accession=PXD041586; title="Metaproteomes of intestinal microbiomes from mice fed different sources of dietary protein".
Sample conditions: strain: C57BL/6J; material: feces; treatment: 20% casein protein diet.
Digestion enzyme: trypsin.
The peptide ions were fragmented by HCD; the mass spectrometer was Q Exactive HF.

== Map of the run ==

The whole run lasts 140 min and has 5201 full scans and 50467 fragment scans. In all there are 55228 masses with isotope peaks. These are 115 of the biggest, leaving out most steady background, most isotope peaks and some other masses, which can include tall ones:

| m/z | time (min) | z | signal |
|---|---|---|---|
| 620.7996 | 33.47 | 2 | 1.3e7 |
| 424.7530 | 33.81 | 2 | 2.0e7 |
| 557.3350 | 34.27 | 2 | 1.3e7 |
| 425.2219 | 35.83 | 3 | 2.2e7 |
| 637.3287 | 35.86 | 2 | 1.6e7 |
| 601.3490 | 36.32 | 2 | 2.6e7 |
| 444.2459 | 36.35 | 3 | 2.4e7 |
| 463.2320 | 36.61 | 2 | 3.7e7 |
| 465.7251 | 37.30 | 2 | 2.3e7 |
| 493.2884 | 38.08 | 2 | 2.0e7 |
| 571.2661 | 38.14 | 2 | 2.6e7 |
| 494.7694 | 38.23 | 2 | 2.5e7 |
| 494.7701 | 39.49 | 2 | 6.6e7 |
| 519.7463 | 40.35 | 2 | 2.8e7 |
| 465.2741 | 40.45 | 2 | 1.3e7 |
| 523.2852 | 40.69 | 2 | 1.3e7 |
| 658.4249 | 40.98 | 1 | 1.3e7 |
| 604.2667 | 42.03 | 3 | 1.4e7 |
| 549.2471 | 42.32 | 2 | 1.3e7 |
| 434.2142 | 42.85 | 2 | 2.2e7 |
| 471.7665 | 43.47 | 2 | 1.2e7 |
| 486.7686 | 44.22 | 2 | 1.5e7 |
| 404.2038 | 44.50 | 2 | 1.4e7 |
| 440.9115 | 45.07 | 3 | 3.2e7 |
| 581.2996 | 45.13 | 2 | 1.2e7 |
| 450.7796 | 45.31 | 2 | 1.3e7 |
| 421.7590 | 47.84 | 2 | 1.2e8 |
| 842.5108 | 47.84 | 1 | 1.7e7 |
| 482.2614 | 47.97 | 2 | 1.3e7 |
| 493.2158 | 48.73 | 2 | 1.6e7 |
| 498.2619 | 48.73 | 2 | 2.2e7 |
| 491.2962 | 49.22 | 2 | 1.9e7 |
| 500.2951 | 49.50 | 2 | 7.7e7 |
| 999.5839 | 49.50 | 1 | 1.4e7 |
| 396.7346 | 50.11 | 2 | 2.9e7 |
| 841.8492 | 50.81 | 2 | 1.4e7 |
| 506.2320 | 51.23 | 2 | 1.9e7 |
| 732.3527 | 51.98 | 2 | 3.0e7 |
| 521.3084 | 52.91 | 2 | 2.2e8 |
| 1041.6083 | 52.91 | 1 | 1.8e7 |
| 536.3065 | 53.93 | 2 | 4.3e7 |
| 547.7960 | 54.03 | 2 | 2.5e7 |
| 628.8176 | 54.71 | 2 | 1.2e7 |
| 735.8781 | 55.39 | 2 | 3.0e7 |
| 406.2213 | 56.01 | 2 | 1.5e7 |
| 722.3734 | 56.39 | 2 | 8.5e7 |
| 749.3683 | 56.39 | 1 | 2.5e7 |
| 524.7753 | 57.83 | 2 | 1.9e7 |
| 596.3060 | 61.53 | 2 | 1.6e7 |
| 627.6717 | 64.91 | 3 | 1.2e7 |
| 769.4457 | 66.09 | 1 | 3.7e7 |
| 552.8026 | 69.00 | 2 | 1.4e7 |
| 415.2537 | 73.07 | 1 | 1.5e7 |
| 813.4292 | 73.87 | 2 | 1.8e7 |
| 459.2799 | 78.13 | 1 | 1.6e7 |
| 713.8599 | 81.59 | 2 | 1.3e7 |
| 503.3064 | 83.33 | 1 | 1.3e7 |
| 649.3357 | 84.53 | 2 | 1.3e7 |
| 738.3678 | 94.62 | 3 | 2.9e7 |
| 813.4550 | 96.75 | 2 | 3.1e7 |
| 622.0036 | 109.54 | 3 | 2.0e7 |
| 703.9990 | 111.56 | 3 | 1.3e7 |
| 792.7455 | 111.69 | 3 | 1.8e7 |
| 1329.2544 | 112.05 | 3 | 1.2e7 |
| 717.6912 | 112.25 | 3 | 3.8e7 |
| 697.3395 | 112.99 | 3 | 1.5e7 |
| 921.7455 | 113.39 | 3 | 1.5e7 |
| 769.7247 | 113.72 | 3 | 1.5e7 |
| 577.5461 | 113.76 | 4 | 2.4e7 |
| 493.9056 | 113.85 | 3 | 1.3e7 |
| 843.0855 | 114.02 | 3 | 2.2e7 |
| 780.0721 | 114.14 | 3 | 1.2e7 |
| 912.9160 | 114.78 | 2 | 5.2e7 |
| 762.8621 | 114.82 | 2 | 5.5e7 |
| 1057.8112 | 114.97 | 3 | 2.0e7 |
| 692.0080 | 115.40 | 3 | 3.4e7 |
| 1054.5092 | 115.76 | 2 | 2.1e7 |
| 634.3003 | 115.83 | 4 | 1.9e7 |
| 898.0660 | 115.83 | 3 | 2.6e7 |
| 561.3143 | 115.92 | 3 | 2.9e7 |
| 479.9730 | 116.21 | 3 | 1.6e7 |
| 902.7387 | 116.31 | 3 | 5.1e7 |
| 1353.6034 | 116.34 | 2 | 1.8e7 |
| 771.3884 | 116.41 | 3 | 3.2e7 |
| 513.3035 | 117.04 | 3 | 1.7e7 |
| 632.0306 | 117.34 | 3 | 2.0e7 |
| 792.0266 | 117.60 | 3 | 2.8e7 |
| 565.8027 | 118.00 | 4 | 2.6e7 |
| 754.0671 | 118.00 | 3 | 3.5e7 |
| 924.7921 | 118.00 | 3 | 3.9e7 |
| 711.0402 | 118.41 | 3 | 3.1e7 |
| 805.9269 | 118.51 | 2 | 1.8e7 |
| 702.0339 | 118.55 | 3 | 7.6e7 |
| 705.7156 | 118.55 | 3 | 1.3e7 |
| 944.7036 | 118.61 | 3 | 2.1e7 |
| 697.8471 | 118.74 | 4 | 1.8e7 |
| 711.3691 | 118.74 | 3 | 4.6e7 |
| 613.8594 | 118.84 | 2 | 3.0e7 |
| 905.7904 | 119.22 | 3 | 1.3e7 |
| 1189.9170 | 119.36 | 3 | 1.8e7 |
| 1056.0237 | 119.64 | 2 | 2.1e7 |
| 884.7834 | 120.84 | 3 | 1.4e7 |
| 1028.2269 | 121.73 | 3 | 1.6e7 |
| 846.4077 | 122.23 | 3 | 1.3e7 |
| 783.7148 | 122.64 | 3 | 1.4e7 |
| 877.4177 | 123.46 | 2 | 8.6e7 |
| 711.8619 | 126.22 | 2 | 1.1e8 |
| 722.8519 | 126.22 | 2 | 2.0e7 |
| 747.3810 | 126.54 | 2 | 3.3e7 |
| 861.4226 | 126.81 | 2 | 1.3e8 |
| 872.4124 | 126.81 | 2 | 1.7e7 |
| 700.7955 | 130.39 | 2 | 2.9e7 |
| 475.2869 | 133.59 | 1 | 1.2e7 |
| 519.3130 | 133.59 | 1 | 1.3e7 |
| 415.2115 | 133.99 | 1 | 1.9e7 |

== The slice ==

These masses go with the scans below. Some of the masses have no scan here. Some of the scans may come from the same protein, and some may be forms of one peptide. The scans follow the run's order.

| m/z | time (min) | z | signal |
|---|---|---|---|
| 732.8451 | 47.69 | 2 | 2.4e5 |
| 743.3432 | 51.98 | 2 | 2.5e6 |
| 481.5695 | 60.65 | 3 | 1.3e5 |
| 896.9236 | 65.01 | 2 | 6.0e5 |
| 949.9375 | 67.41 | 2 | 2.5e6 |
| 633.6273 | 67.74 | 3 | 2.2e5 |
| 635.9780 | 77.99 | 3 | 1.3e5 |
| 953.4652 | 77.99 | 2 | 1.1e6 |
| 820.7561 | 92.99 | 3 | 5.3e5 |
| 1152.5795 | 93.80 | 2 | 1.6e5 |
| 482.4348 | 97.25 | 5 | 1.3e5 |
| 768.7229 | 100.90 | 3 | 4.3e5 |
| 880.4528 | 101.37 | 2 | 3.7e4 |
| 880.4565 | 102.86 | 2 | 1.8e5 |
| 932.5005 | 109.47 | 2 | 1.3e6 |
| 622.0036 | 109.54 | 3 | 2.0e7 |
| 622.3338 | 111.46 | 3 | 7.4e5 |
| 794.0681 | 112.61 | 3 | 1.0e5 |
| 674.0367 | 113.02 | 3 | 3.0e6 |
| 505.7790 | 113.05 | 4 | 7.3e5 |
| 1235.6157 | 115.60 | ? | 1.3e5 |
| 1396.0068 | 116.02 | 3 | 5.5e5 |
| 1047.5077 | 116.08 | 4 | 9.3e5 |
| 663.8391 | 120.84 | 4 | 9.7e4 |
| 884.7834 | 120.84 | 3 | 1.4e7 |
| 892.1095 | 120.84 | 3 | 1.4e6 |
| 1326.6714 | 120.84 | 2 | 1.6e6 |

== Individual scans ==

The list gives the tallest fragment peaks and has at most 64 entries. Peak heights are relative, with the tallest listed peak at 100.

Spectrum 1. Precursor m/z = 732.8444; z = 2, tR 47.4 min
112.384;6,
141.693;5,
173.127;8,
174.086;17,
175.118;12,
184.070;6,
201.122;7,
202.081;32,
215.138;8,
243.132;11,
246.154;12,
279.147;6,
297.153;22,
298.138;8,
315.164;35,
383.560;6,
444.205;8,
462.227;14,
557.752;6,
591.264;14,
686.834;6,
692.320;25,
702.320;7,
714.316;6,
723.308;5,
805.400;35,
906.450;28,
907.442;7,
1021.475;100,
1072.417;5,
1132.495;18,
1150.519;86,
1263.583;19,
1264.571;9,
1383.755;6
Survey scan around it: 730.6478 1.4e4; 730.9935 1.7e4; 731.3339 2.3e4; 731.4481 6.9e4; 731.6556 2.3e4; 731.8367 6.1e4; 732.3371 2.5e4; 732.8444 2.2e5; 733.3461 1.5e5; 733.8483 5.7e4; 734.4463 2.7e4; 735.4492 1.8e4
First choice: NSLEN[Deamidated]TLTESEAR
Confidence: secure
Protein: Keratin, type I cuticular Ha3-I (Krt33a, Q8K0Y2, Mus musculus) (or a close relative), a common contaminant
Annotated peaks:
ion	m/z
y1+	175.118
y2+	246.154
y4+	462.227
y5+	591.264
y6+	692.320
y7+	805.400
y8+	906.450
y9+	1021.475
y10+	1150.519
y11+	1263.583
b2+	202.081
b3+	315.164
b4+	444.205
y10-H2O+	1132.495
b2-H2O+	184.070
b3-H2O+	297.153
b3-NH3+	298.138
a2+	174.086
int. SL-CO	173.127
int. SL	201.122
int. TL	215.138
int. LE	243.132

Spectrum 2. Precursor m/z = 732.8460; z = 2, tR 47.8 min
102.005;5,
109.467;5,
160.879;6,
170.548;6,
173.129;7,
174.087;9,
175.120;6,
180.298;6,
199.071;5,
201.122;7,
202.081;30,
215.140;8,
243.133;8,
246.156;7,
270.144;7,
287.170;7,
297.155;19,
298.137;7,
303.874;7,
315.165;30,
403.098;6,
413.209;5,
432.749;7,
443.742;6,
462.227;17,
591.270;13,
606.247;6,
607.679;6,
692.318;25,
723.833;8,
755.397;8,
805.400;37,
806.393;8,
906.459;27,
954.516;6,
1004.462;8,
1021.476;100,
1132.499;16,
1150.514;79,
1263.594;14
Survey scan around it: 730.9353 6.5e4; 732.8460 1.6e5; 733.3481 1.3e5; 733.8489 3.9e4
Same precursor as scan 1 and at about the same time. The peaks in common include that scan's y4+, y5+, y6+, y7+, y8+, y9+, y10+ and y11+.
First choice: NSLEN[Deamidated]TLTESEAR
Confidence: secure
Protein: Keratin, type I cuticular Ha3-I (Krt33a, Q8K0Y2, Mus musculus) (or a close relative), a common contaminant
Annotated peaks:
ion	m/z
y1+	175.120
y2+	246.156
y4+	462.227
y5+	591.270
y6+	692.318
y7+	805.400
y8+	906.459
y9+	1021.476
y10+	1150.514
y11+	1263.594
b2+	202.081
b3+	315.165
y9-NH3+	1004.462
y10-H2O+	1132.499
b3-H2O+	297.155
b3-NH3+	298.137
a2+	174.087
a3+	287.170
precursor-H2O++	723.833
int. SL-CO	173.129
int. SL	201.122
int. TL	215.140
int. LE	243.133

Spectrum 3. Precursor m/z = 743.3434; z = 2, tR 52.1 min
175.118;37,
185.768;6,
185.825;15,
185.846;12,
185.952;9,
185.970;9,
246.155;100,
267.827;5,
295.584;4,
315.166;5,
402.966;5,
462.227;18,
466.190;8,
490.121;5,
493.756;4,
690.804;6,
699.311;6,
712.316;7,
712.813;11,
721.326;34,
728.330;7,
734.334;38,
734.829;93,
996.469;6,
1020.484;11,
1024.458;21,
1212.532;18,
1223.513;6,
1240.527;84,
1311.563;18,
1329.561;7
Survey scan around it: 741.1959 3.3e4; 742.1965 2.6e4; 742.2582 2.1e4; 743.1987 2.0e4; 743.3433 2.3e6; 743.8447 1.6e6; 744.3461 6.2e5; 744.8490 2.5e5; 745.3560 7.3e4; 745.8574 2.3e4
First choice: no confident match

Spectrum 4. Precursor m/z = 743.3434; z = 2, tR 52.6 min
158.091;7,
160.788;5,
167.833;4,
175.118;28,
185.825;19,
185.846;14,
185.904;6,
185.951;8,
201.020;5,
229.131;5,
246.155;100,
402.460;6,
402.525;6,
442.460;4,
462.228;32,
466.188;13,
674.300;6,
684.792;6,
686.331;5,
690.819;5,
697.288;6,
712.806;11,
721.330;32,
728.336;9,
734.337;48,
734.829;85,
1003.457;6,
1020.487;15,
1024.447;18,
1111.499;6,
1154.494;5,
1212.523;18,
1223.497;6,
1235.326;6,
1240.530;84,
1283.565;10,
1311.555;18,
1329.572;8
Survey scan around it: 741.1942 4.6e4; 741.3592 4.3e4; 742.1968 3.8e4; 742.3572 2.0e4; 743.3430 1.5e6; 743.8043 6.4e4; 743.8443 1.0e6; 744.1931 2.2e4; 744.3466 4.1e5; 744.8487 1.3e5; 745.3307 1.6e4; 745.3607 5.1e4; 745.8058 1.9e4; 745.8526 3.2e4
Relative to scan 2, this peptide measures about 20.99 Da heavier. The peaks in common include that scan's y1+, y2+ and y4+.
First choice: NSLENTLTESEAR with a sodium ion in place of a proton (+21.982 Da) (unlocalised)
Confidence: probable
Protein: Keratin, type I cuticular Ha3-I (Krt33a, Q8K0Y2, Mus musculus) (or a close relative), a common contaminant
Annotated peaks:
ion	m/z
y1+	175.118
y2+	246.155
y4+	462.228
y9+	1020.487
b4+	466.188
b9+	1024.447
b10+	1111.499
b11+	1240.530
b12+	1311.555
y1-NH3+	158.091
y2-NH3+	229.131
y6-H2O+	674.300
y9-NH3+	1003.457
y10-NH3+	1154.494
b11-NH3+	1223.497
a11+	1212.523
a12+	1283.565
precursor-H2O++	734.337
precursor-NH3++	734.829

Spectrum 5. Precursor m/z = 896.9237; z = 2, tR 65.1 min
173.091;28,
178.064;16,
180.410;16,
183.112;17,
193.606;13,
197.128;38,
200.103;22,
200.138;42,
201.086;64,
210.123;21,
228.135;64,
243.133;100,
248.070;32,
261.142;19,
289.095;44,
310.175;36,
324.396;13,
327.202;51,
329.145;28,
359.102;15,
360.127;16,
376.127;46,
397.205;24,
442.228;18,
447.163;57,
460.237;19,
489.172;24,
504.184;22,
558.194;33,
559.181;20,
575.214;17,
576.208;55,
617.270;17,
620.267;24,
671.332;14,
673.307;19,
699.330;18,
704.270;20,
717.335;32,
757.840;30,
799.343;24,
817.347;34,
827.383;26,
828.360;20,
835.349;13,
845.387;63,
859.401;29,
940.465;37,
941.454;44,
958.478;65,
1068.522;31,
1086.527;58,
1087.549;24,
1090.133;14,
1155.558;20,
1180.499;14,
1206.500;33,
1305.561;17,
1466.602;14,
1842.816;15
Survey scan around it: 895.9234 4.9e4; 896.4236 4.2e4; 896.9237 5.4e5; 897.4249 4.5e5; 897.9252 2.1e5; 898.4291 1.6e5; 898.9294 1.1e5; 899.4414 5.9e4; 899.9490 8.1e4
First choice: QVVSSSEQLQSC[Carbamidomethyl]QAEI
Confidence: secure
Protein: Keratin, type I cuticular Ha3-I (Krt33a, Q8K0Y2, Mus musculus) (or a close relative), a common contaminant
Annotated peaks:
ion	m/z
y2+	261.142
y4+	460.237
y5+	620.267
y7+	835.349
b2+	228.135
b3+	327.202
b7+	717.335
b8+	845.387
b9+	958.478
b10+	1086.527
y2-H2O+	243.133
y4-H2O+	442.228
y7-H2O+	817.347
b2-H2O+	210.123
b3-NH3+	310.175
b4-NH3+	397.205
b7-H2O+	699.330
b8-H2O+	827.383
b8-NH3+	828.360
b9-H2O+	940.465
b9-NH3+	941.454
b10-H2O+	1068.522
b11-H2O+	1155.558
a2+	200.138
int. AE-CO	173.091
int. QA	200.103
int. AE	201.086
int. SC[Carbamidomethyl]	248.070
int. C[Carbamidomethyl]Q	289.095
int. QAE	329.145
int. QSC[Carbamidomethyl]	376.127
int. SC[Carbamidomethyl]QA	447.163
int. C[Carbamidomethyl]QAE	489.172
int. QSC[Carbamidomethyl]Q	504.184

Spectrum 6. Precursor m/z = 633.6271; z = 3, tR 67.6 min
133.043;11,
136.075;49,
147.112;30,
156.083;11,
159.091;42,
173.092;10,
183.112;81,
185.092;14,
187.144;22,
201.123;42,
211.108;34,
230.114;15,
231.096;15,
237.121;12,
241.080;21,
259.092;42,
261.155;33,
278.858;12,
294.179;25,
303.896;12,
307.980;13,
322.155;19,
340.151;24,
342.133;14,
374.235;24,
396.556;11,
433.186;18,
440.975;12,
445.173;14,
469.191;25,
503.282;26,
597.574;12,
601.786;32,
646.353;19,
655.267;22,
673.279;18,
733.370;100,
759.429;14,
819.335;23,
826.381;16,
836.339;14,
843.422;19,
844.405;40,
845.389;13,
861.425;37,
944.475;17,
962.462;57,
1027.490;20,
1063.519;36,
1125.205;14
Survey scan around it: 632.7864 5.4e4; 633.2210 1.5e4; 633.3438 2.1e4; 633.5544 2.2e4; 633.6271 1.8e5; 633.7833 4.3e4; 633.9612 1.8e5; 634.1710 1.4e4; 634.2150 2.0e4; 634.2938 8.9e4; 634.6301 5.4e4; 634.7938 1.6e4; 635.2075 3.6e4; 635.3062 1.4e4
First choice: EVEEWYTTQTEELNK
Confidence: secure
Protein: Keratin, type I cuticular Ha3-I (Krt33a, Q8K0Y2, Mus musculus) (or a close relative), a common contaminant
Annotated peaks:
ion	m/z
y1+	147.112
y2+	261.155
y3+	374.235
y4+	503.282
y6+	733.370
y7+	861.425
y8+	962.462
y9+	1063.519
b5+	673.279
b6+	836.339
y7-H2O+	843.422
y7-NH3+	844.405
y8-H2O+	944.475
b2-H2O+	211.108
b3-H2O+	340.151
b4-H2O+	469.191
b5-H2O+	655.267
a2+	201.123
int. TQ	230.114
int. TE	231.096
int. EE-H2O	241.080
int. EE	259.092
imm Y	136.075
imm W	159.091

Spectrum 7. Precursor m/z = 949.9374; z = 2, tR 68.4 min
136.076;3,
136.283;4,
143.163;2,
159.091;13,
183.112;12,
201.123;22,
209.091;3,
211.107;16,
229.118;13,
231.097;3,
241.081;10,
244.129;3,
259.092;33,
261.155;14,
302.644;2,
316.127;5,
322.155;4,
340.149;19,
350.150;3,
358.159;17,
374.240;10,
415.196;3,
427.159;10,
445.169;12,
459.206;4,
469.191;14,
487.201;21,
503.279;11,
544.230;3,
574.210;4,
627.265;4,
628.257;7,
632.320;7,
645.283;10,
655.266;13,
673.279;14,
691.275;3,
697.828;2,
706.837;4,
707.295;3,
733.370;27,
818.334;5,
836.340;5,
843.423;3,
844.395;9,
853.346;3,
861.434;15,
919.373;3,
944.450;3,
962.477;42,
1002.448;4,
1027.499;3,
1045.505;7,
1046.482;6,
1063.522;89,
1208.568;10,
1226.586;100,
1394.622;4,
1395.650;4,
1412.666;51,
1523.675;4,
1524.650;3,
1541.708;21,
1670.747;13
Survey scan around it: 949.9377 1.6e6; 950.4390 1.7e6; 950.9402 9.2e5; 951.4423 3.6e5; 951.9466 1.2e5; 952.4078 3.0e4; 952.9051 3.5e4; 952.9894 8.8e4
Same neutral mass as scan 6, in a different charge state. Shared peaks include scan 6's b6+, y2+, y3+, y4+, y6+, y7+, y8+ and y9+.
First choice: EVEEWYTTQTEELNK
Confidence: secure
Protein: Keratin, type I cuticular Ha3-I (Krt33a, Q8K0Y2, Mus musculus) (or a close relative), a common contaminant
Annotated peaks:
ion	m/z
y2+	261.155
y3+	374.240
y4+	503.279
y5+	632.320
y6+	733.370
y7+	861.434
y8+	962.477
y9+	1063.522
y10+	1226.586
y11+	1412.666
y11++	706.837
y12+	1541.708
y13+	1670.747
b2+	229.118
b3+	358.159
b4+	487.201
b5+	673.279
b6+	836.340
y2-NH3+	244.129
y7-H2O+	843.423
y7-NH3+	844.395
y9-H2O+	1045.505
y10-H2O+	1208.568
y11-NH3+	1395.650
y11-H2O++	697.828
b2-H2O+	211.107
b3-H2O+	340.149
b4-H2O+	469.191
b5-H2O+	655.266
b6-H2O+	818.334
b7-H2O+	919.373
a2+	201.123
a4+	459.206
a5+	645.283
int. TE	231.097
int. EE-H2O	241.081
int. EE	259.092
int. EW	316.127
int. WY-CO	322.155
int. WY	350.150
int. EEW-H2O	427.159
int. EEW	445.169
imm Y	136.076
imm W	159.091

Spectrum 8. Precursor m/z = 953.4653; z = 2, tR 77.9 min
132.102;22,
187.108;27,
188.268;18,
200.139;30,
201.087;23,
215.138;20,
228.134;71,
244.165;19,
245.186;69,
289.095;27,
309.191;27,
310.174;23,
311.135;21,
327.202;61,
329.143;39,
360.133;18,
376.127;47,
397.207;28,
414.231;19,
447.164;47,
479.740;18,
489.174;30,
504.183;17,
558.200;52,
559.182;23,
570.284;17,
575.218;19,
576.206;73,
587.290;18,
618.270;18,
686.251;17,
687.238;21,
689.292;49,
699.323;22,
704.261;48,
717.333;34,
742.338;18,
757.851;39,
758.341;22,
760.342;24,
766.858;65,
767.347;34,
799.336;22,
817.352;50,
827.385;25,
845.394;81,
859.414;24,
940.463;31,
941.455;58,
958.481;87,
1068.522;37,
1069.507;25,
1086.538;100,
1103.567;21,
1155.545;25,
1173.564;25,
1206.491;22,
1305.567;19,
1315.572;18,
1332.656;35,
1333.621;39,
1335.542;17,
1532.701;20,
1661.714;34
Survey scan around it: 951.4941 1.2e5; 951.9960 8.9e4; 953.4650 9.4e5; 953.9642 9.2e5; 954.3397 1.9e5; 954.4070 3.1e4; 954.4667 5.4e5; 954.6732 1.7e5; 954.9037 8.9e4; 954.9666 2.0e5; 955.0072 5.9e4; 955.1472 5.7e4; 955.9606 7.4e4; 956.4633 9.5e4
Compared with scan 5, this peptide measures about 113.08 Da heavier. Recurring here: scan 5's b2+, b3+, b7+, b8+, b9+ and b10+.
First choice: QVVSSSEQLQSC[Carbamidomethyl]QAEII
Confidence: secure
Protein: Keratin, type I cuticular Ha3-I (Krt33a, Q8K0Y2, Mus musculus) (or a close relative), a common contaminant
Annotated peaks:
ion	m/z
y1+	132.102
y2+	245.186
b2+	228.134
b3+	327.202
b4+	414.231
b7+	717.333
b8+	845.394
b9+	958.481
b10+	1086.538
b11+	1173.564
b12+	1333.621
b14+	1532.701
b15+	1661.714
b3-H2O+	309.191
b3-NH3+	310.174
b4-NH3+	397.207
b6-H2O+	570.284
b7-H2O+	699.323
b8-H2O+	827.385
b9-H2O+	940.463
b9-NH3+	941.455
b10-H2O+	1068.522
b10-NH3+	1069.507
b11-H2O+	1155.545
b12-H2O+	1315.572
a2+	200.139
int. VS	187.108
int. AE	201.087
int. C[Carbamidomethyl]Q	289.095
int. QAE-H2O	311.135
int. QAE	329.143
int. C[Carbamidomethyl]QA	360.133
int. QSC[Carbamidomethyl]	376.127
int. SC[Carbamidomethyl]QA	447.164
int. C[Carbamidomethyl]QAE	489.174
int. QSC[Carbamidomethyl]Q	504.183

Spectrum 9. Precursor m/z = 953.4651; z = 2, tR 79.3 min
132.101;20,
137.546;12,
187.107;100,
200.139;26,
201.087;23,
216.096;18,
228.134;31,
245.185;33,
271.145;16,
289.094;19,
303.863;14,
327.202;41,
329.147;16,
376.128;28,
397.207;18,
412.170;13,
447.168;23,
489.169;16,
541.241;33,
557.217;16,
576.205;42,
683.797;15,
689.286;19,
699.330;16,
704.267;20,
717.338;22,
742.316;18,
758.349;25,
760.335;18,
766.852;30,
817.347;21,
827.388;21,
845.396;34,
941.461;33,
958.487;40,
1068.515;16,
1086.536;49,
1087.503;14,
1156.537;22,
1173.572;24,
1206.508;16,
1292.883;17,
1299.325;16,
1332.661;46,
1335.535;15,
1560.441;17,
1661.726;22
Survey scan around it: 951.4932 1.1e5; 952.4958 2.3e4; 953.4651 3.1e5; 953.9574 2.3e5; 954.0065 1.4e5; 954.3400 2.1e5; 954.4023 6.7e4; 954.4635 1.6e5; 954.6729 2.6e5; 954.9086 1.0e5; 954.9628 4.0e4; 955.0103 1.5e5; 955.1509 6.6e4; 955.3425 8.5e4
The same precursor as scan 8. Recurring here: scan 8's b7+, b8+, b9+, b10+, b11+, b15+, y1+ and y2+.
First choice: QVVSSSEQLQSC[Carbamidomethyl]QAEII
Confidence: secure
Protein: Keratin, type I cuticular Ha3-I (Krt33a, Q8K0Y2, Mus musculus) (or a close relative), a common contaminant
Annotated peaks:
ion	m/z
y1+	132.101
y2+	245.185
b2+	228.134
b3+	327.202
b7+	717.338
b8+	845.396
b9+	958.487
b10+	1086.536
b11+	1173.572
b15+	1661.726
b4-NH3+	397.207
b7-H2O+	699.330
b8-H2O+	827.388
b9-NH3+	941.461
b11-NH3+	1156.537
a2+	200.139
int. VS	187.107
int. AE	201.087
int. QS	216.096
int. C[Carbamidomethyl]Q	289.094
int. QAE	329.147
int. QSC[Carbamidomethyl]	376.128

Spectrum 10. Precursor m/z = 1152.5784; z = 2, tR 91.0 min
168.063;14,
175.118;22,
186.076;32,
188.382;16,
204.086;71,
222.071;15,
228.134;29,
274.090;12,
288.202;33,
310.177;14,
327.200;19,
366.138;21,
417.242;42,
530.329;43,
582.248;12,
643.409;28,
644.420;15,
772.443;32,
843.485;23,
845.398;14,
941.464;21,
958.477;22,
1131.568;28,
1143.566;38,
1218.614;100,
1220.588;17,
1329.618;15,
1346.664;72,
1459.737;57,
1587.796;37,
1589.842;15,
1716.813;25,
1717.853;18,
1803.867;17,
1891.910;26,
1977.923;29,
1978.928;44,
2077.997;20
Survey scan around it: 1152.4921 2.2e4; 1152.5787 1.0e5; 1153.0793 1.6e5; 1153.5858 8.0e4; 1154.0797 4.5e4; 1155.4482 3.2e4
Relative to scan 8, the neutral mass is about 398.23 Da heavier. Recurring here: that scan's b2+, b3+, b8+ and b9+. Shifted by that mass: that scan's y1+ to 530.329 (y4+ here), y2+ to 643.409 (y5+ here).
First choice: QVVSSSEQLQSC[Carbamidomethyl]QAEIIELR
Confidence: secure
Protein: Keratin, type I cuticular Ha3-I (Krt33a, Q8K0Y2, Mus musculus) (or a close relative), a common contaminant
Annotated peaks:
ion	m/z
y1+	175.118
y2+	288.202
y3+	417.242
y4+	530.329
y5+	643.409
y6+	772.443
y7+	843.485
y9+	1131.568
y10+	1218.614
y11+	1346.664
y12+	1459.737
y13+	1587.796
y14+	1716.813
y15+	1803.867
y17+	1977.923
b2+	228.134
b3+	327.200
b8+	845.398
b9+	958.477
y11-NH3+	1329.618
b3-NH3+	310.177
b9-NH3+	941.464
precursor-H2O++	1143.566
y17+ isotope	1978.928

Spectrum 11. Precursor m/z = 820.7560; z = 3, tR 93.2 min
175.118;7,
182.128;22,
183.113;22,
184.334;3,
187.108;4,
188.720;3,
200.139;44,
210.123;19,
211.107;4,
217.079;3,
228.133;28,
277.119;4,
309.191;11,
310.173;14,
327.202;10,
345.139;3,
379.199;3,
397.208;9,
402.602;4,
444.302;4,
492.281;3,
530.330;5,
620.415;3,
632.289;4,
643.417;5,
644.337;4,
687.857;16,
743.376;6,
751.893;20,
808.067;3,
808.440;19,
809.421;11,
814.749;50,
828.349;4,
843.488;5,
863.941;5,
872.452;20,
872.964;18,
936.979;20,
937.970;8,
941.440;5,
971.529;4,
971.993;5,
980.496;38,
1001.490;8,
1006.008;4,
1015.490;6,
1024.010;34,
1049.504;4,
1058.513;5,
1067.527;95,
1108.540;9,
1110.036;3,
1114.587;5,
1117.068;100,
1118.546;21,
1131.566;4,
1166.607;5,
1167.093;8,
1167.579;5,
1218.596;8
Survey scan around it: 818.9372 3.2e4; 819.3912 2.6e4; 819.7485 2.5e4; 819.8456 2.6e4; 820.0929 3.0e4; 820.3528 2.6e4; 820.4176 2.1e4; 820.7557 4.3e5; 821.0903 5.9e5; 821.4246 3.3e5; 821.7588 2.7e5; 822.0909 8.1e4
Against scan 10, this peptide measures about 156.10 Da heavier. Recurring here: scan 10's b2+, b3+ and y1+. Moved by the same mass: scan 10's y2+ to 444.302 (y3+ here).
First choice: QVVSSSEQLQSC[Carbamidomethyl]QAEIIELRR
Confidence: secure
Protein: Keratin, type I cuticular Ha3-I (Krt33a, Q8K0Y2, Mus musculus) (or a close relative), a common contaminant
Annotated peaks:
ion	m/z
y1+	175.118
y3+	444.302
y10++	644.337
y11++	687.857
y12++	751.893
y13++	808.440
y14++	872.452
y15++	936.979
y16++	980.496
y17++	1024.010
y18++	1067.527
y19++	1117.068
y20++	1166.607
b2+	228.133
b3+	327.202
y12-NH3++	743.376
y14-NH3++	863.941
y16-NH3++	971.993
y17-NH3++	1015.490
y18-H2O++	1058.513
y19-NH3++	1108.540
b2-H2O+	210.123
b2-NH3+	211.107
b3-H2O+	309.191
b3-NH3+	310.173
b4-NH3+	397.208
b9-NH3+	941.440
a2+	200.139
precursor-H2O+++	814.749
int. VS	187.108
int. SE	217.079
int. SEQ	345.139

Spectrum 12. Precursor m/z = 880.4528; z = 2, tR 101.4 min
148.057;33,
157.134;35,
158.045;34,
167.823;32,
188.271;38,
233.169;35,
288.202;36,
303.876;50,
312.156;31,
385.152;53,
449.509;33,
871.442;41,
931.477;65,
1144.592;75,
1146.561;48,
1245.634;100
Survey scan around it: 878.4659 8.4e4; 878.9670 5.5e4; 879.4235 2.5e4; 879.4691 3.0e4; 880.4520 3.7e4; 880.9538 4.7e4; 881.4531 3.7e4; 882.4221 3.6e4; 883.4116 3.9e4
First choice: QC[Carbamidomethyl]LITNVESQLGEIR
Confidence: favoured
Protein: Keratin, type I cuticular Ha3-I (Krt33a, Q8K0Y2, Mus musculus) (or a close relative), a common contaminant, if the peptide is right
Annotated peaks:
ion	m/z
y2+	288.202
y8+	931.477
y10+	1144.592
y11+	1245.634
b3-NH3+	385.152
precursor-H2O++	871.442

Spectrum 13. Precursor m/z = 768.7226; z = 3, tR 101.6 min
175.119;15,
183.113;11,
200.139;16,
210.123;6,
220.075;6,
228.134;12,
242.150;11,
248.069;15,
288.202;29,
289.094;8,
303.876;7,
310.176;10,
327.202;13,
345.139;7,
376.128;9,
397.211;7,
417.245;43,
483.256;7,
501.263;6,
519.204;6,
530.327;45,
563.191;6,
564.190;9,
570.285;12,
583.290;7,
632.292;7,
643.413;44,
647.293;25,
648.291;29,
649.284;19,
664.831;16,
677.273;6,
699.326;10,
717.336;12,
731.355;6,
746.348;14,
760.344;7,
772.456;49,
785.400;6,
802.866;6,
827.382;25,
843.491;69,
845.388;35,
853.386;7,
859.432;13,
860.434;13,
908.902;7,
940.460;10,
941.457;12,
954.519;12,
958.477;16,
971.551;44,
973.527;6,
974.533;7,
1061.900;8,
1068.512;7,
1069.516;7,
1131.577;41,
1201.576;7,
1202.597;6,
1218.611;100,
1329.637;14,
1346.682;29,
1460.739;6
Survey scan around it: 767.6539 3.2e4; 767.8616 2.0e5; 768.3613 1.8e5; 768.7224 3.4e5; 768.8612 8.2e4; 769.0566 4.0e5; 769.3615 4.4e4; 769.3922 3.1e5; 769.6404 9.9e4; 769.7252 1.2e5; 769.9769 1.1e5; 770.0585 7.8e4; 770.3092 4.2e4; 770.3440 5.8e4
Same neutral mass as scan 10, at another charge, but 11 min later. The peaks in common include scan 10's y3+, y4+, y5+, y6+, y7+, y9+, y10+ and y11+.
First choice: QVVSSSEQLQSC[Carbamidomethyl]QAEIIELR
Confidence: secure
Protein: Keratin, type I cuticular Ha3-I (Krt33a, Q8K0Y2, Mus musculus) (or a close relative), a common contaminant
Annotated peaks:
ion	m/z
y1+	175.119
y2+	288.202
y3+	417.245
y4+	530.327
y5+	643.413
y6+	772.456
y7+	843.491
y8+	971.551
y9+	1131.577
y10+	1218.611
y11+	1346.682
b2+	228.134
b3+	327.202
b5+	501.263
b7+	717.336
b8+	845.388
b9+	958.477
y8-NH3+	954.519
y10-NH3+	1201.576
y11-NH3+	1329.637
y11-H2O++	664.831
y13-H2O++	785.400
b2-H2O+	210.123
b3-NH3+	310.176
b4-NH3+	397.211
b5-H2O+	483.256
b6-H2O+	570.285
b7-H2O+	699.326
b8-H2O+	827.382
b9-H2O+	940.460
b9-NH3+	941.457
b10-NH3+	1069.516
a2+	200.139
int. SC[Carbamidomethyl]-CO	220.075
int. QL	242.150
int. SC[Carbamidomethyl]	248.069
int. C[Carbamidomethyl]Q	289.094
int. SEQ	345.139
int. QSC[Carbamidomethyl]	376.128

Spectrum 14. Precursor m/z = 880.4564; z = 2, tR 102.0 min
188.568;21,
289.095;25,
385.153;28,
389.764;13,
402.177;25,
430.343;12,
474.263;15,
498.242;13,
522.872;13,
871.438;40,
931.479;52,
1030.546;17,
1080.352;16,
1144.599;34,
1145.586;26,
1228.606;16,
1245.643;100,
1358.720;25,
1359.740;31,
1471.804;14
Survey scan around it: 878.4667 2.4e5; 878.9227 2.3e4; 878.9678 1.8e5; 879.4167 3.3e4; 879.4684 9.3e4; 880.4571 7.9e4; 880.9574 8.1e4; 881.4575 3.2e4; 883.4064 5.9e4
First choice: QC[Carbamidomethyl]LITNVESQLGEIR
Confidence: secure
Protein: Keratin, type I cuticular Ha3-I (Krt33a, Q8K0Y2, Mus musculus) (or a close relative), a common contaminant
Annotated peaks:
ion	m/z
y4+	474.263
y8+	931.479
y9+	1030.546
y10+	1144.599
y11+	1245.643
y12+	1358.720
y13+	1471.804
b2+	289.095
b3+	402.177
y11-NH3+	1228.606
b3-NH3+	385.153
b4-NH3+	498.242
precursor-H2O++	871.438

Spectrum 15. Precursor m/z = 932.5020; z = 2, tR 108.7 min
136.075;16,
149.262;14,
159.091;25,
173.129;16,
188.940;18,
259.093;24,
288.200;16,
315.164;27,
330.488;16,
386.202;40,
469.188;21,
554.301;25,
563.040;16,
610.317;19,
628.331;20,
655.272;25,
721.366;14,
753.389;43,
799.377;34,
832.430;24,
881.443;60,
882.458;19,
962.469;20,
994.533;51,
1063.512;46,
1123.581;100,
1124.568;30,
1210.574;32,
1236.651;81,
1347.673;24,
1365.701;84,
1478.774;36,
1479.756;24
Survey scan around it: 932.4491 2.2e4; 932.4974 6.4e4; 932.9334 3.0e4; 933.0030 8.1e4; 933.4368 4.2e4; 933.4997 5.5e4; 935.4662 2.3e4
First choice: TVNALEIELQAQHELR
Confidence: secure
Protein: Keratin, type I cuticular Ha3-I (Krt33a, Q8K0Y2, Mus musculus) (or a close relative), a common contaminant
Annotated peaks:
ion	m/z
y2+	288.200
y4+	554.301
y6+	753.389
y7+	881.443
y8+	994.533
y9+	1123.581
y10+	1236.651
y11+	1365.701
y12+	1478.774
y14++	832.430
b3+	315.164
b4+	386.202
b6+	628.331
y11-H2O+	1347.673
b6-H2O+	610.317
a2+	173.129

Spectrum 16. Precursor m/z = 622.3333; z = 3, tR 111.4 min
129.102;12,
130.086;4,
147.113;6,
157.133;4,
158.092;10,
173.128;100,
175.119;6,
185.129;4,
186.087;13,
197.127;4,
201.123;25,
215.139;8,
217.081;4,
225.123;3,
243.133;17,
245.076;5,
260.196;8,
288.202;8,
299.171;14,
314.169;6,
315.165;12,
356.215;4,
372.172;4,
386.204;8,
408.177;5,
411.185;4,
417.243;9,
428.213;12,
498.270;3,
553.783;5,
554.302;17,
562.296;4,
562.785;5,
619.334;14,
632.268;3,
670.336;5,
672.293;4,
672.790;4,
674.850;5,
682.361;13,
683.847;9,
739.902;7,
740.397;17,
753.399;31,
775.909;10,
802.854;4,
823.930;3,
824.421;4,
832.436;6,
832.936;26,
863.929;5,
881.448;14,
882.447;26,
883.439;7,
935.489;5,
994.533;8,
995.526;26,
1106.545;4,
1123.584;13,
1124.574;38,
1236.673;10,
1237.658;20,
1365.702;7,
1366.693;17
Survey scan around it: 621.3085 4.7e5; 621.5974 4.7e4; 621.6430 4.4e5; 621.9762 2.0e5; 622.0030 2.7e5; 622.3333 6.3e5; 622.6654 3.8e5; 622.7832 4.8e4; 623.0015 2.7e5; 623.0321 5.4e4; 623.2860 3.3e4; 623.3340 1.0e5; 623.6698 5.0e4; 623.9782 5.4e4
Compared with scan 15, the neutral mass is about 0.99 Da heavier. The peaks in common include that scan's b3+, b4+, y2+, y4+ and y6+. Shifted by that mass: that scan's y7+ to 882.447, y8+ to 995.526, y9+ to 1124.574, y10+ to 1237.658, y11+ to 1366.693.
First choice: TVNALEIELQ[Deamidated]AQHELR
Confidence: secure
Protein: Keratin, type I cuticular Ha3-I (Krt33a, Q8K0Y2, Mus musculus) (or a close relative), a common contaminant
Annotated peaks:
ion	m/z
y1+	175.119
y2+	288.202
y3+	417.243
y4+	554.302
y5+	682.361
y6+	753.399
y7+	882.447
y8+	995.526
y8++	498.270
y9+	1124.574
y9++	562.785
y10+	1237.658
y10++	619.334
y11+	1366.693
y11++	683.847
y12++	740.397
y13++	775.909
y14++	832.936
b2+	201.123
b3+	315.165
b4+	386.204
y1-NH3+	158.092
y9-H2O+	1106.545
y9-H2O++	553.783
y11-H2O++	674.850
y14-H2O++	823.930
y14-NH3++	824.421
a2+	173.128
int. AL-CO	157.133
int. AL	185.129
int. NA	186.087
int. LE-CO	215.139
int. LE-H2O	225.123
int. LE	243.133
int. NAL	299.171
int. ALE	314.169
int. LEI	356.215
int. NALE	428.213

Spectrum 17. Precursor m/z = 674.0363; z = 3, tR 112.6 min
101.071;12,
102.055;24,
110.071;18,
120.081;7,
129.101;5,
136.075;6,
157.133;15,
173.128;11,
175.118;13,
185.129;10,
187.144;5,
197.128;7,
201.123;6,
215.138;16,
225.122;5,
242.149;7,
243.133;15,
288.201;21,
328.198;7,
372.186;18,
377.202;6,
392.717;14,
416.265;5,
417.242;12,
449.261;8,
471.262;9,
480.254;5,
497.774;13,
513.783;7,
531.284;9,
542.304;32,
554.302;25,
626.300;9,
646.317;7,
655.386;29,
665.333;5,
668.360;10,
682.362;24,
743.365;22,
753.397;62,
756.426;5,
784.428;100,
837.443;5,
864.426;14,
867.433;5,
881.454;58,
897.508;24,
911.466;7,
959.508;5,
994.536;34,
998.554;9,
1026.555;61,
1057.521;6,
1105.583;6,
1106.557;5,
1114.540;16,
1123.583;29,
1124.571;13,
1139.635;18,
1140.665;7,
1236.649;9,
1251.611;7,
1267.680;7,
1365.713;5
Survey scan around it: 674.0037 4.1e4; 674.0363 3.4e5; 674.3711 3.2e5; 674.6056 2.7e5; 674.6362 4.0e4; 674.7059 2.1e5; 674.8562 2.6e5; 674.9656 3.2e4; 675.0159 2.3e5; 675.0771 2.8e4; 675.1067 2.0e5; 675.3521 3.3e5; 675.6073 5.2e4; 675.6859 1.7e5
Relative to scan 15, the neutral mass is about 156.10 Da heavier. Recurring here: scan 15's y2+, y4+, y6+, y7+, y8+, y9+, y10+ and y11+. Moved by the same mass: scan 15's b3+ to 471.262 (b4+ here), b4+ to 542.304 (b5+ here), b6+ to 784.428 (b7+ here).
First choice: RTVNALEIELQAQHELR
Confidence: secure
Protein: Keratin, type I cuticular Ha3-I (Krt33a, Q8K0Y2, Mus musculus) (or a close relative), a common contaminant
Annotated peaks:
ion	m/z
y1+	175.118
y2+	288.201
y3+	417.242
y4+	554.302
y5+	682.362
y6+	753.397
y6++	377.202
y7+	881.454
y8+	994.536
y8++	497.774
y9+	1123.583
y10+	1236.649
y11+	1365.713
b4+	471.262
b5+	542.304
b6+	655.386
b6++	328.198
b7+	784.428
b7++	392.717
b8+	897.508
b8++	449.261
b9+	1026.555
b9++	513.783
b10+	1139.635
b11+	1267.680
y5-NH3+	665.333
y7-NH3+	864.426
y9-H2O+	1105.583
y9-NH3+	1106.557
a9+	998.554
precursor-NH3+++	668.360
int. AL-CO	157.133
int. TV-CO	173.128
int. AL	185.129
int. TV	201.123
int. LE-CO	215.138
int. LE-H2O	225.122
int. LQ	242.149
int. LE	243.133
imm Q	101.071
imm E	102.055
imm H	110.071

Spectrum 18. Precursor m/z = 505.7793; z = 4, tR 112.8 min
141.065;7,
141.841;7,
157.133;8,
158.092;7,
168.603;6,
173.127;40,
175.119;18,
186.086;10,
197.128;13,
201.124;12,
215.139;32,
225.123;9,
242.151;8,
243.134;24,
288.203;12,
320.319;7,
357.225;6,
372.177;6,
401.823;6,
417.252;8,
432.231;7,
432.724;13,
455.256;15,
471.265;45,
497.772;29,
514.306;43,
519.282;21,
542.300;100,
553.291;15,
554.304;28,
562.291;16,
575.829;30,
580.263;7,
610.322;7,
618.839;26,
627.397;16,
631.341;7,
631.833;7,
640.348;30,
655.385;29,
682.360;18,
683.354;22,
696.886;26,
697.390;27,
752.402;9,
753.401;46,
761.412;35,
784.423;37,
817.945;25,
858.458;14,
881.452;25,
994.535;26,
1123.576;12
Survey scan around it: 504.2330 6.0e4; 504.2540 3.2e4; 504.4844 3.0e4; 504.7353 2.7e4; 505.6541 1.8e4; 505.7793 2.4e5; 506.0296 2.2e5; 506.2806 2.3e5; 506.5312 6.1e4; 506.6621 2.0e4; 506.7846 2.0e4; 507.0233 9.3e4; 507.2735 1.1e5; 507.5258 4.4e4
Same neutral mass as scan 17, at another charge and at about the same time. The peaks in common include that scan's y3+, y4+, y5+, y6+, y7+, y8+, y8++ and y9+.
First choice: RTVNALEIELQAQHELR
Confidence: secure
Protein: Keratin, type I cuticular Ha3-I (Krt33a, Q8K0Y2, Mus musculus) (or a close relative), a common contaminant
Annotated peaks:
ion	m/z
y1+	175.119
y2+	288.203
y3+	417.252
y4+	554.304
y5+	682.360
y6+	753.401
y7+	881.452
y8+	994.535
y8++	497.772
y9+	1123.576
y9++	562.291
y10++	618.839
y11++	683.354
b3+	357.225
b4+	471.265
b5+	542.300
b6+	655.385
b7+	784.423
y1-NH3+	158.092
y7-H2O++	432.231
y7-NH3++	432.724
y9-H2O++	553.291
y10-NH3++	610.322
a5+	514.306
int. TV-CO	173.127
int. NA	186.086
int. TV	201.124
int. LE-CO	215.139
int. LE-H2O	225.123
int. LQ	242.151
int. LE	243.134
int. EIE	372.177

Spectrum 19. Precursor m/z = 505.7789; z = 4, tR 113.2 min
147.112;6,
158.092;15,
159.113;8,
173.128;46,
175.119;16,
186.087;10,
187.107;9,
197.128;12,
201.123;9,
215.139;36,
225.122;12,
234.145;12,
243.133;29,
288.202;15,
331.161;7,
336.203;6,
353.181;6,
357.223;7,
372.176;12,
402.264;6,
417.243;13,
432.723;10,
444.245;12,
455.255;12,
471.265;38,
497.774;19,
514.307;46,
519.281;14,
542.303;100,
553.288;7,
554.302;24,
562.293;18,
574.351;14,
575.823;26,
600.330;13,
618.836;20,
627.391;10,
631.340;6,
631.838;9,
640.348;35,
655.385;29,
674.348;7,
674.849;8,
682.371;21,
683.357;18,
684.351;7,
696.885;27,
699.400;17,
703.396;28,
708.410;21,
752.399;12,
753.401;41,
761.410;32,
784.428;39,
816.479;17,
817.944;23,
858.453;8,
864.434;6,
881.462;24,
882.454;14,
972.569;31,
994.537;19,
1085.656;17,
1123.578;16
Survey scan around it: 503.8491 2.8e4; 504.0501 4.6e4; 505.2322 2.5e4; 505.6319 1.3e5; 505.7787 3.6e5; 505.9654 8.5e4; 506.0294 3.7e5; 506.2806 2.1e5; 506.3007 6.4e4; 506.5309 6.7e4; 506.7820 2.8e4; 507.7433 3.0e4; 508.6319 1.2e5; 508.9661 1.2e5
The same neutral mass as scan 17, in a different charge state. The peaks in common include scan 17's y2+, y3+, y4+, y6+, y7+, y8+, y8++ and y9+.
First choice: RTVNALEIELQAQHELR
Confidence: secure
Protein: Keratin, type I cuticular Ha3-I (Krt33a, Q8K0Y2, Mus musculus) (or a close relative), a common contaminant
Annotated peaks:
ion	m/z
y1+	175.119
y2+	288.202
y3+	417.243
y4+	554.302
y6+	753.401
y7+	881.462
y8+	994.537
y8++	497.774
y9+	1123.578
y9++	562.293
y10++	618.836
y11++	683.357
b3+	357.223
b4+	471.265
b5+	542.303
b6+	655.385
b7+	784.428
y1-NH3+	158.092
y7-NH3+	864.434
y9-H2O++	553.288
y11-H2O++	674.348
y11-NH3++	674.849
a5+	514.307
a6+	627.391
int. TV-CO	173.128
int. NA	186.087
int. TV	201.123
int. LE-CO	215.139
int. LE-H2O	225.122
int. LE	243.133
int. EIE	372.176

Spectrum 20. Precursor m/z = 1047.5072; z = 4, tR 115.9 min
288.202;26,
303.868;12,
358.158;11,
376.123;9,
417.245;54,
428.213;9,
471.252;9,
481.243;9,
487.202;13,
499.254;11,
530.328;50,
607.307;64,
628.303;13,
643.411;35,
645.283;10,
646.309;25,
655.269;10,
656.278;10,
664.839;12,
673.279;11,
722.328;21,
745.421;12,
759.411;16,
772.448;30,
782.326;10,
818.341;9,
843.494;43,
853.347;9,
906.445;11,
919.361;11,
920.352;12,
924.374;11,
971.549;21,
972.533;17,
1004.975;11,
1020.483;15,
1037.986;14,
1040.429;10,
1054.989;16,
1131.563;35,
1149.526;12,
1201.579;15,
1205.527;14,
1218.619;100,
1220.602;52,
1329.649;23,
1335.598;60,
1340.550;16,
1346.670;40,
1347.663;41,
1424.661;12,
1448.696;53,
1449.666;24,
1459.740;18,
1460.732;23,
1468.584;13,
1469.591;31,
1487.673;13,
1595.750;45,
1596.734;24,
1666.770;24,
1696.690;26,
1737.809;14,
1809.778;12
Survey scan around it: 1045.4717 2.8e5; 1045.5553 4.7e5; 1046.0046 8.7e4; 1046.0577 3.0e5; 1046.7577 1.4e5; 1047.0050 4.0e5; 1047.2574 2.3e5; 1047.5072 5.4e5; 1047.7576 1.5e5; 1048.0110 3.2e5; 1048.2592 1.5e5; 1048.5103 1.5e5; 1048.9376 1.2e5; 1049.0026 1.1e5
First choice: EVEEWYTTQTEELNKQVVSSSEQLQSC[Carbamidomethyl]QAEIIELR selected as M+3
Confidence: favoured
Other contenders: EVEEWYTTQTEELN[Deamidated]KQVVSSSEQLQSC[Carbamidomethyl]QAEIIELR selected as M+2 (outside chance)
Either deamidation, or the instrument picked a heavier isotope.
Protein: Keratin, type I cuticular Ha3-I (Krt33a, Q8K0Y2, Mus musculus) (or a close relative), a common contaminant
Annotated peaks for the first candidate:
ion	m/z
y2+	288.202
y3+	417.245
y4+	530.328
y5+	643.411
y6+	772.448
y7+	843.494
y8+	971.549
y9+	1131.563
y10+	1218.619
y11+	1346.670
y12+	1459.740
b3+	358.158
b4+	487.202
b5+	673.279
b16++	1004.975
y10-NH3+	1201.579
y11-NH3+	1329.649
y11-H2O++	664.839
b5-H2O+	655.269
b6-H2O+	818.341
a5+	645.283
int. EQLQ	499.254
b5-H2O+ isotope	656.278
y11+ isotope	1347.663
y12+ isotope	1460.732

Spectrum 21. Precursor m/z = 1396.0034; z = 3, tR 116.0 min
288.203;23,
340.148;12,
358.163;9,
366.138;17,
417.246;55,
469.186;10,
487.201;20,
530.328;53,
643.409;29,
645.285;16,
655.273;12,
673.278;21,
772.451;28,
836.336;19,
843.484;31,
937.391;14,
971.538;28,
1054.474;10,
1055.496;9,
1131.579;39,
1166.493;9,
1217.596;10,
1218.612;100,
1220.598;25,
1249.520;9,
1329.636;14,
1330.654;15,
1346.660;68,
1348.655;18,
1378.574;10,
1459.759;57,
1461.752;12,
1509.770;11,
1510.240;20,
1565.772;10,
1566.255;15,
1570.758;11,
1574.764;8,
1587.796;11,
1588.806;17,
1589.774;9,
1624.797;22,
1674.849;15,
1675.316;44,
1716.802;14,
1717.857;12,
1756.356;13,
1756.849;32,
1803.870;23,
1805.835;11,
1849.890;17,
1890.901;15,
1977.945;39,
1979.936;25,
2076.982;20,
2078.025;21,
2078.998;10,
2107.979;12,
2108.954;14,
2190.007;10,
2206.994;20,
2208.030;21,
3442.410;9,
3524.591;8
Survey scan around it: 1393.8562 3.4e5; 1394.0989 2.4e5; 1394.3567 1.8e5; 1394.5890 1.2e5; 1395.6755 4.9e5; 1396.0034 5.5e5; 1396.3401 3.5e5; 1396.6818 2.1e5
First choice: EVEEWYTTQTEELN[Deamidated]KQVVSSSEQLQSC[Carbamidomethyl]QAEIIELR selected as M+1
Confidence: favoured
Other contenders: EVEEWYTTQTEELNKQ[Deamidated]VVSSSEQLQSC[Carbamidomethyl]QAEIIELR selected as M+1 (outside chance)
Protein: Keratin, type I cuticular Ha3-I (Krt33a, Q8K0Y2, Mus musculus) (or a close relative), a common contaminant
Annotated peaks for the first candidate:
ion	m/z
y2+	288.203
y3+	417.246
y4+	530.328
y5+	643.409
y6+	772.451
y7+	843.484
y8+	971.538
y9+	1131.579
y10+	1218.612
y11+	1346.660
y12+	1459.759
y13+	1587.796
y15+	1803.870
y16+	1890.901
y17+	1977.945
y18+	2076.982
y23++	1330.654
y26++	1510.240
y28++	1624.797
y29++	1675.316
y30++	1756.849
y31++	1849.890
b3+	358.163
b4+	487.201
b5+	673.278
b6+	836.336
b7+	937.391
b9+	1166.493
b17+	2108.954
b18+	2208.030
y11-NH3+	1329.636
y13-NH3+	1570.758
y27-NH3++	1565.772
b3-H2O+	340.148
b4-H2O+	469.186
b5-H2O+	655.273
b10-H2O+	1249.520
b11-H2O+	1378.574
b18-H2O+	2190.007
b30-H2O+	3524.591
a5+	645.285
y13+ isotope	1588.806

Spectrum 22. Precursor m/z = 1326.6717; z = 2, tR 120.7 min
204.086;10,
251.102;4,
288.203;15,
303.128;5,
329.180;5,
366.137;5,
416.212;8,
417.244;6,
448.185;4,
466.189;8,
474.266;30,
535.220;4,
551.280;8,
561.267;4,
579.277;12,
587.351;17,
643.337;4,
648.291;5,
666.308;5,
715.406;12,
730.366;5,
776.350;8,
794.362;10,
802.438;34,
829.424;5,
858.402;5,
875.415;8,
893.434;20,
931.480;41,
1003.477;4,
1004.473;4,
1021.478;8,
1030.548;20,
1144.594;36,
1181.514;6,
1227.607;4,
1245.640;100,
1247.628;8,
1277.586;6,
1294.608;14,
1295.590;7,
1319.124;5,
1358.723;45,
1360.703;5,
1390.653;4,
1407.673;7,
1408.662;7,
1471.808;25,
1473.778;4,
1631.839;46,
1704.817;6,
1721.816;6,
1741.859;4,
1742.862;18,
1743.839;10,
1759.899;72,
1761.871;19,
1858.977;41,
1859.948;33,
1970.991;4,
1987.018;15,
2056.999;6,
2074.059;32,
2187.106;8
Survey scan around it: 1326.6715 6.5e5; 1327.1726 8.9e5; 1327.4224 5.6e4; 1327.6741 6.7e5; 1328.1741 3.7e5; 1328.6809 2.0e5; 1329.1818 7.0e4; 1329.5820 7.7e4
Relative to scan 14, this peptide measures about 892.43 Da heavier. The peaks in common include scan 14's y4+, y8+, y9+, y10+, y11+, y12+ and y13+. Shifted by that mass: that scan's b2+ to 1181.514 (b10+ here), b3+ to 1294.608 (b11+ here).
First choice: YSSQLSQVQC[Carbamidomethyl]LITNVESQLGEIR
Confidence: secure
Protein: Keratin, type I cuticular Ha3-I (Krt33a, Q8K0Y2, Mus musculus) (or a close relative), a common contaminant
Annotated peaks:
ion	m/z
y2+	288.203
y3+	417.244
y4+	474.266
y5+	587.351
y6+	715.406
y7+	802.438
y8+	931.480
y9+	1030.548
y10+	1144.594
y11+	1245.640
y12+	1358.723
y13+	1471.808
y14+	1631.839
y15+	1759.899
y16+	1858.977
y17+	1987.018
y18+	2074.059
b2+	251.102
b4+	466.189
b5+	579.277
b6+	666.308
b7+	794.362
b8+	893.434
b9+	1021.478
b10+	1181.514
b11+	1294.608
b12+	1407.673
y15-NH3+	1742.862
b4-H2O+	448.185
b5-H2O+	561.267
b6-H2O+	648.291
b7-H2O+	776.350
b8-H2O+	875.415
b9-H2O+	1003.477
b9-NH3+	1004.473
b11-NH3+	1277.586
b12-NH3+	1390.653
b15-NH3+	1704.817
a5+	551.280
int. SSQ	303.128
int. SQL	329.180
int. SSQL	416.212

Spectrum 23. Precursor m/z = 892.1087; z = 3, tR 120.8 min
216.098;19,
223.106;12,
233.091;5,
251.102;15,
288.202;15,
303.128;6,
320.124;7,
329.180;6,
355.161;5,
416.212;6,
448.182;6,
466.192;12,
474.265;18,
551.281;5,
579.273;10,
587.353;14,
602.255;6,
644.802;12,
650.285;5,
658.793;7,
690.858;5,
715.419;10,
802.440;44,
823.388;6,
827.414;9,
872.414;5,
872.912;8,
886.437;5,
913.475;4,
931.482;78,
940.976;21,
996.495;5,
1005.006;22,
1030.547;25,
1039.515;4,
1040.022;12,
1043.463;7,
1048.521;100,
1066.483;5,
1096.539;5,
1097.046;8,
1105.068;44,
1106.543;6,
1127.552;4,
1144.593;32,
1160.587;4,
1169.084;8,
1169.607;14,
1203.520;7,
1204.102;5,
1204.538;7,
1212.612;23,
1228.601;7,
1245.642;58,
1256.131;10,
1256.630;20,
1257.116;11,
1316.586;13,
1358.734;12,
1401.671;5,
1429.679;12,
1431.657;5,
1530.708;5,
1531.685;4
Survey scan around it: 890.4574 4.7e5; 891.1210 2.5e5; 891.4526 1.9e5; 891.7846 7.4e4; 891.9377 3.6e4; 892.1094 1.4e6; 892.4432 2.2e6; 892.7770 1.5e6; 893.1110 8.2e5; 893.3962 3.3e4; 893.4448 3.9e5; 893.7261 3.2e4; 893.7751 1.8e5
First choice: unidentified

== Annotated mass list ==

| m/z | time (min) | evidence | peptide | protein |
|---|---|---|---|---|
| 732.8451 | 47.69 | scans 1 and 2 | NSLEN[Deamidated]TLTESEAR | Krt33a (or a close relative), a contaminant |
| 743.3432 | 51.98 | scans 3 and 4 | NSLENTLTESEAR and a sodium ion in place of a proton (+21.982 Da), position not fixed by the fragments | Krt33a (or a close relative), a contaminant |
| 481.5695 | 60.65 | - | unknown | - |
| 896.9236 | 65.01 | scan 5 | QVVSSSEQLQSC[Carbamidomethyl]QAEI | Krt33a (or a close relative), a contaminant |
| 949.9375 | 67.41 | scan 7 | EVEEWYTTQTEELNK | Krt33a (or a close relative), a contaminant |
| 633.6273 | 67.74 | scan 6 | EVEEWYTTQTEELNK | Krt33a (or a close relative), a contaminant |
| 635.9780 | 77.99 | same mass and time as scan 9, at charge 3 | QVVSSSEQLQSC[Carbamidomethyl]QAEII | Krt33a (or a close relative), a contaminant |
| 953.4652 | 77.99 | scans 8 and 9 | QVVSSSEQLQSC[Carbamidomethyl]QAEII | Krt33a (or a close relative), a contaminant |
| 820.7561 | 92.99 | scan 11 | QVVSSSEQLQSC[Carbamidomethyl]QAEIIELRR | Krt33a (or a close relative), a contaminant |
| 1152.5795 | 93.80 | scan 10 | QVVSSSEQLQSC[Carbamidomethyl]QAEIIELR | Krt33a (or a close relative), a contaminant |
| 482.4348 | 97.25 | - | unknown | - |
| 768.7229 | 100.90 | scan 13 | QVVSSSEQLQSC[Carbamidomethyl]QAEIIELR | Krt33a (or a close relative), a contaminant |
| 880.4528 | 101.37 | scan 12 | QC[Carbamidomethyl]LITNVESQLGEIR (uncertain) | Krt33a (or a close relative), a contaminant, if the peptide is right |
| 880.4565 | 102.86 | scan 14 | QC[Carbamidomethyl]LITNVESQLGEIR | Krt33a (or a close relative), a contaminant |
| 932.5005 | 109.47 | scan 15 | TVNALEIELQAQHELR | Krt33a (or a close relative), a contaminant |
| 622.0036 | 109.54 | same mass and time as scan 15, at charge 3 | TVNALEIELQAQHELR | Krt33a (or a close relative), a contaminant |
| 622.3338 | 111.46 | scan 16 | TVNALEIELQ[Deamidated]AQHELR | Krt33a (or a close relative), a contaminant |
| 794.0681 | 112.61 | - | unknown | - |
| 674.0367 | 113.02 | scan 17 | RTVNALEIELQAQHELR | Krt33a (or a close relative), a contaminant |
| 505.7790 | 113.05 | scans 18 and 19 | RTVNALEIELQAQHELR | Krt33a (or a close relative), a contaminant |
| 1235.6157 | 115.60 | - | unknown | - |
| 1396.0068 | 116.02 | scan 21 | EVEEWYTTQTEELN[Deamidated]KQVVSSSEQLQSC[Carbamidomethyl]QAEIIELR selected as M+1 (uncertain) | Krt33a (or a close relative), a contaminant |
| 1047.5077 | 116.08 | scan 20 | EVEEWYTTQTEELNKQVVSSSEQLQSC[Carbamidomethyl]QAEIIELR selected as M+3 (uncertain) | Krt33a (or a close relative), a contaminant |
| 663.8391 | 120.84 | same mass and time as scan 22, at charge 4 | YSSQLSQVQC[Carbamidomethyl]LITNVESQLGEIR | Krt33a (or a close relative), a contaminant |
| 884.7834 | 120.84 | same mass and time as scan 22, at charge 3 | YSSQLSQVQC[Carbamidomethyl]LITNVESQLGEIR | Krt33a (or a close relative), a contaminant |
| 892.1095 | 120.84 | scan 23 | unknown | - |
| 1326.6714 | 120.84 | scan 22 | YSSQLSQVQC[Carbamidomethyl]LITNVESQLGEIR | Krt33a (or a close relative), a contaminant |

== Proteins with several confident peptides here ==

- Scans 1, 2, 4, 5, 6, 7, 8, 9, 10, 11, 13, 14, 15, 16, 17, 18, 19, 20, 21 and 22: 11 peptides of Keratin, type I cuticular Ha3-I (Krt33a, Q8K0Y2, Mus musculus), a common contaminant. These scans cover residues 242-329 of its 404 residues. 7 of the peptides could also come from a close relative. Scan 12 may belong here too.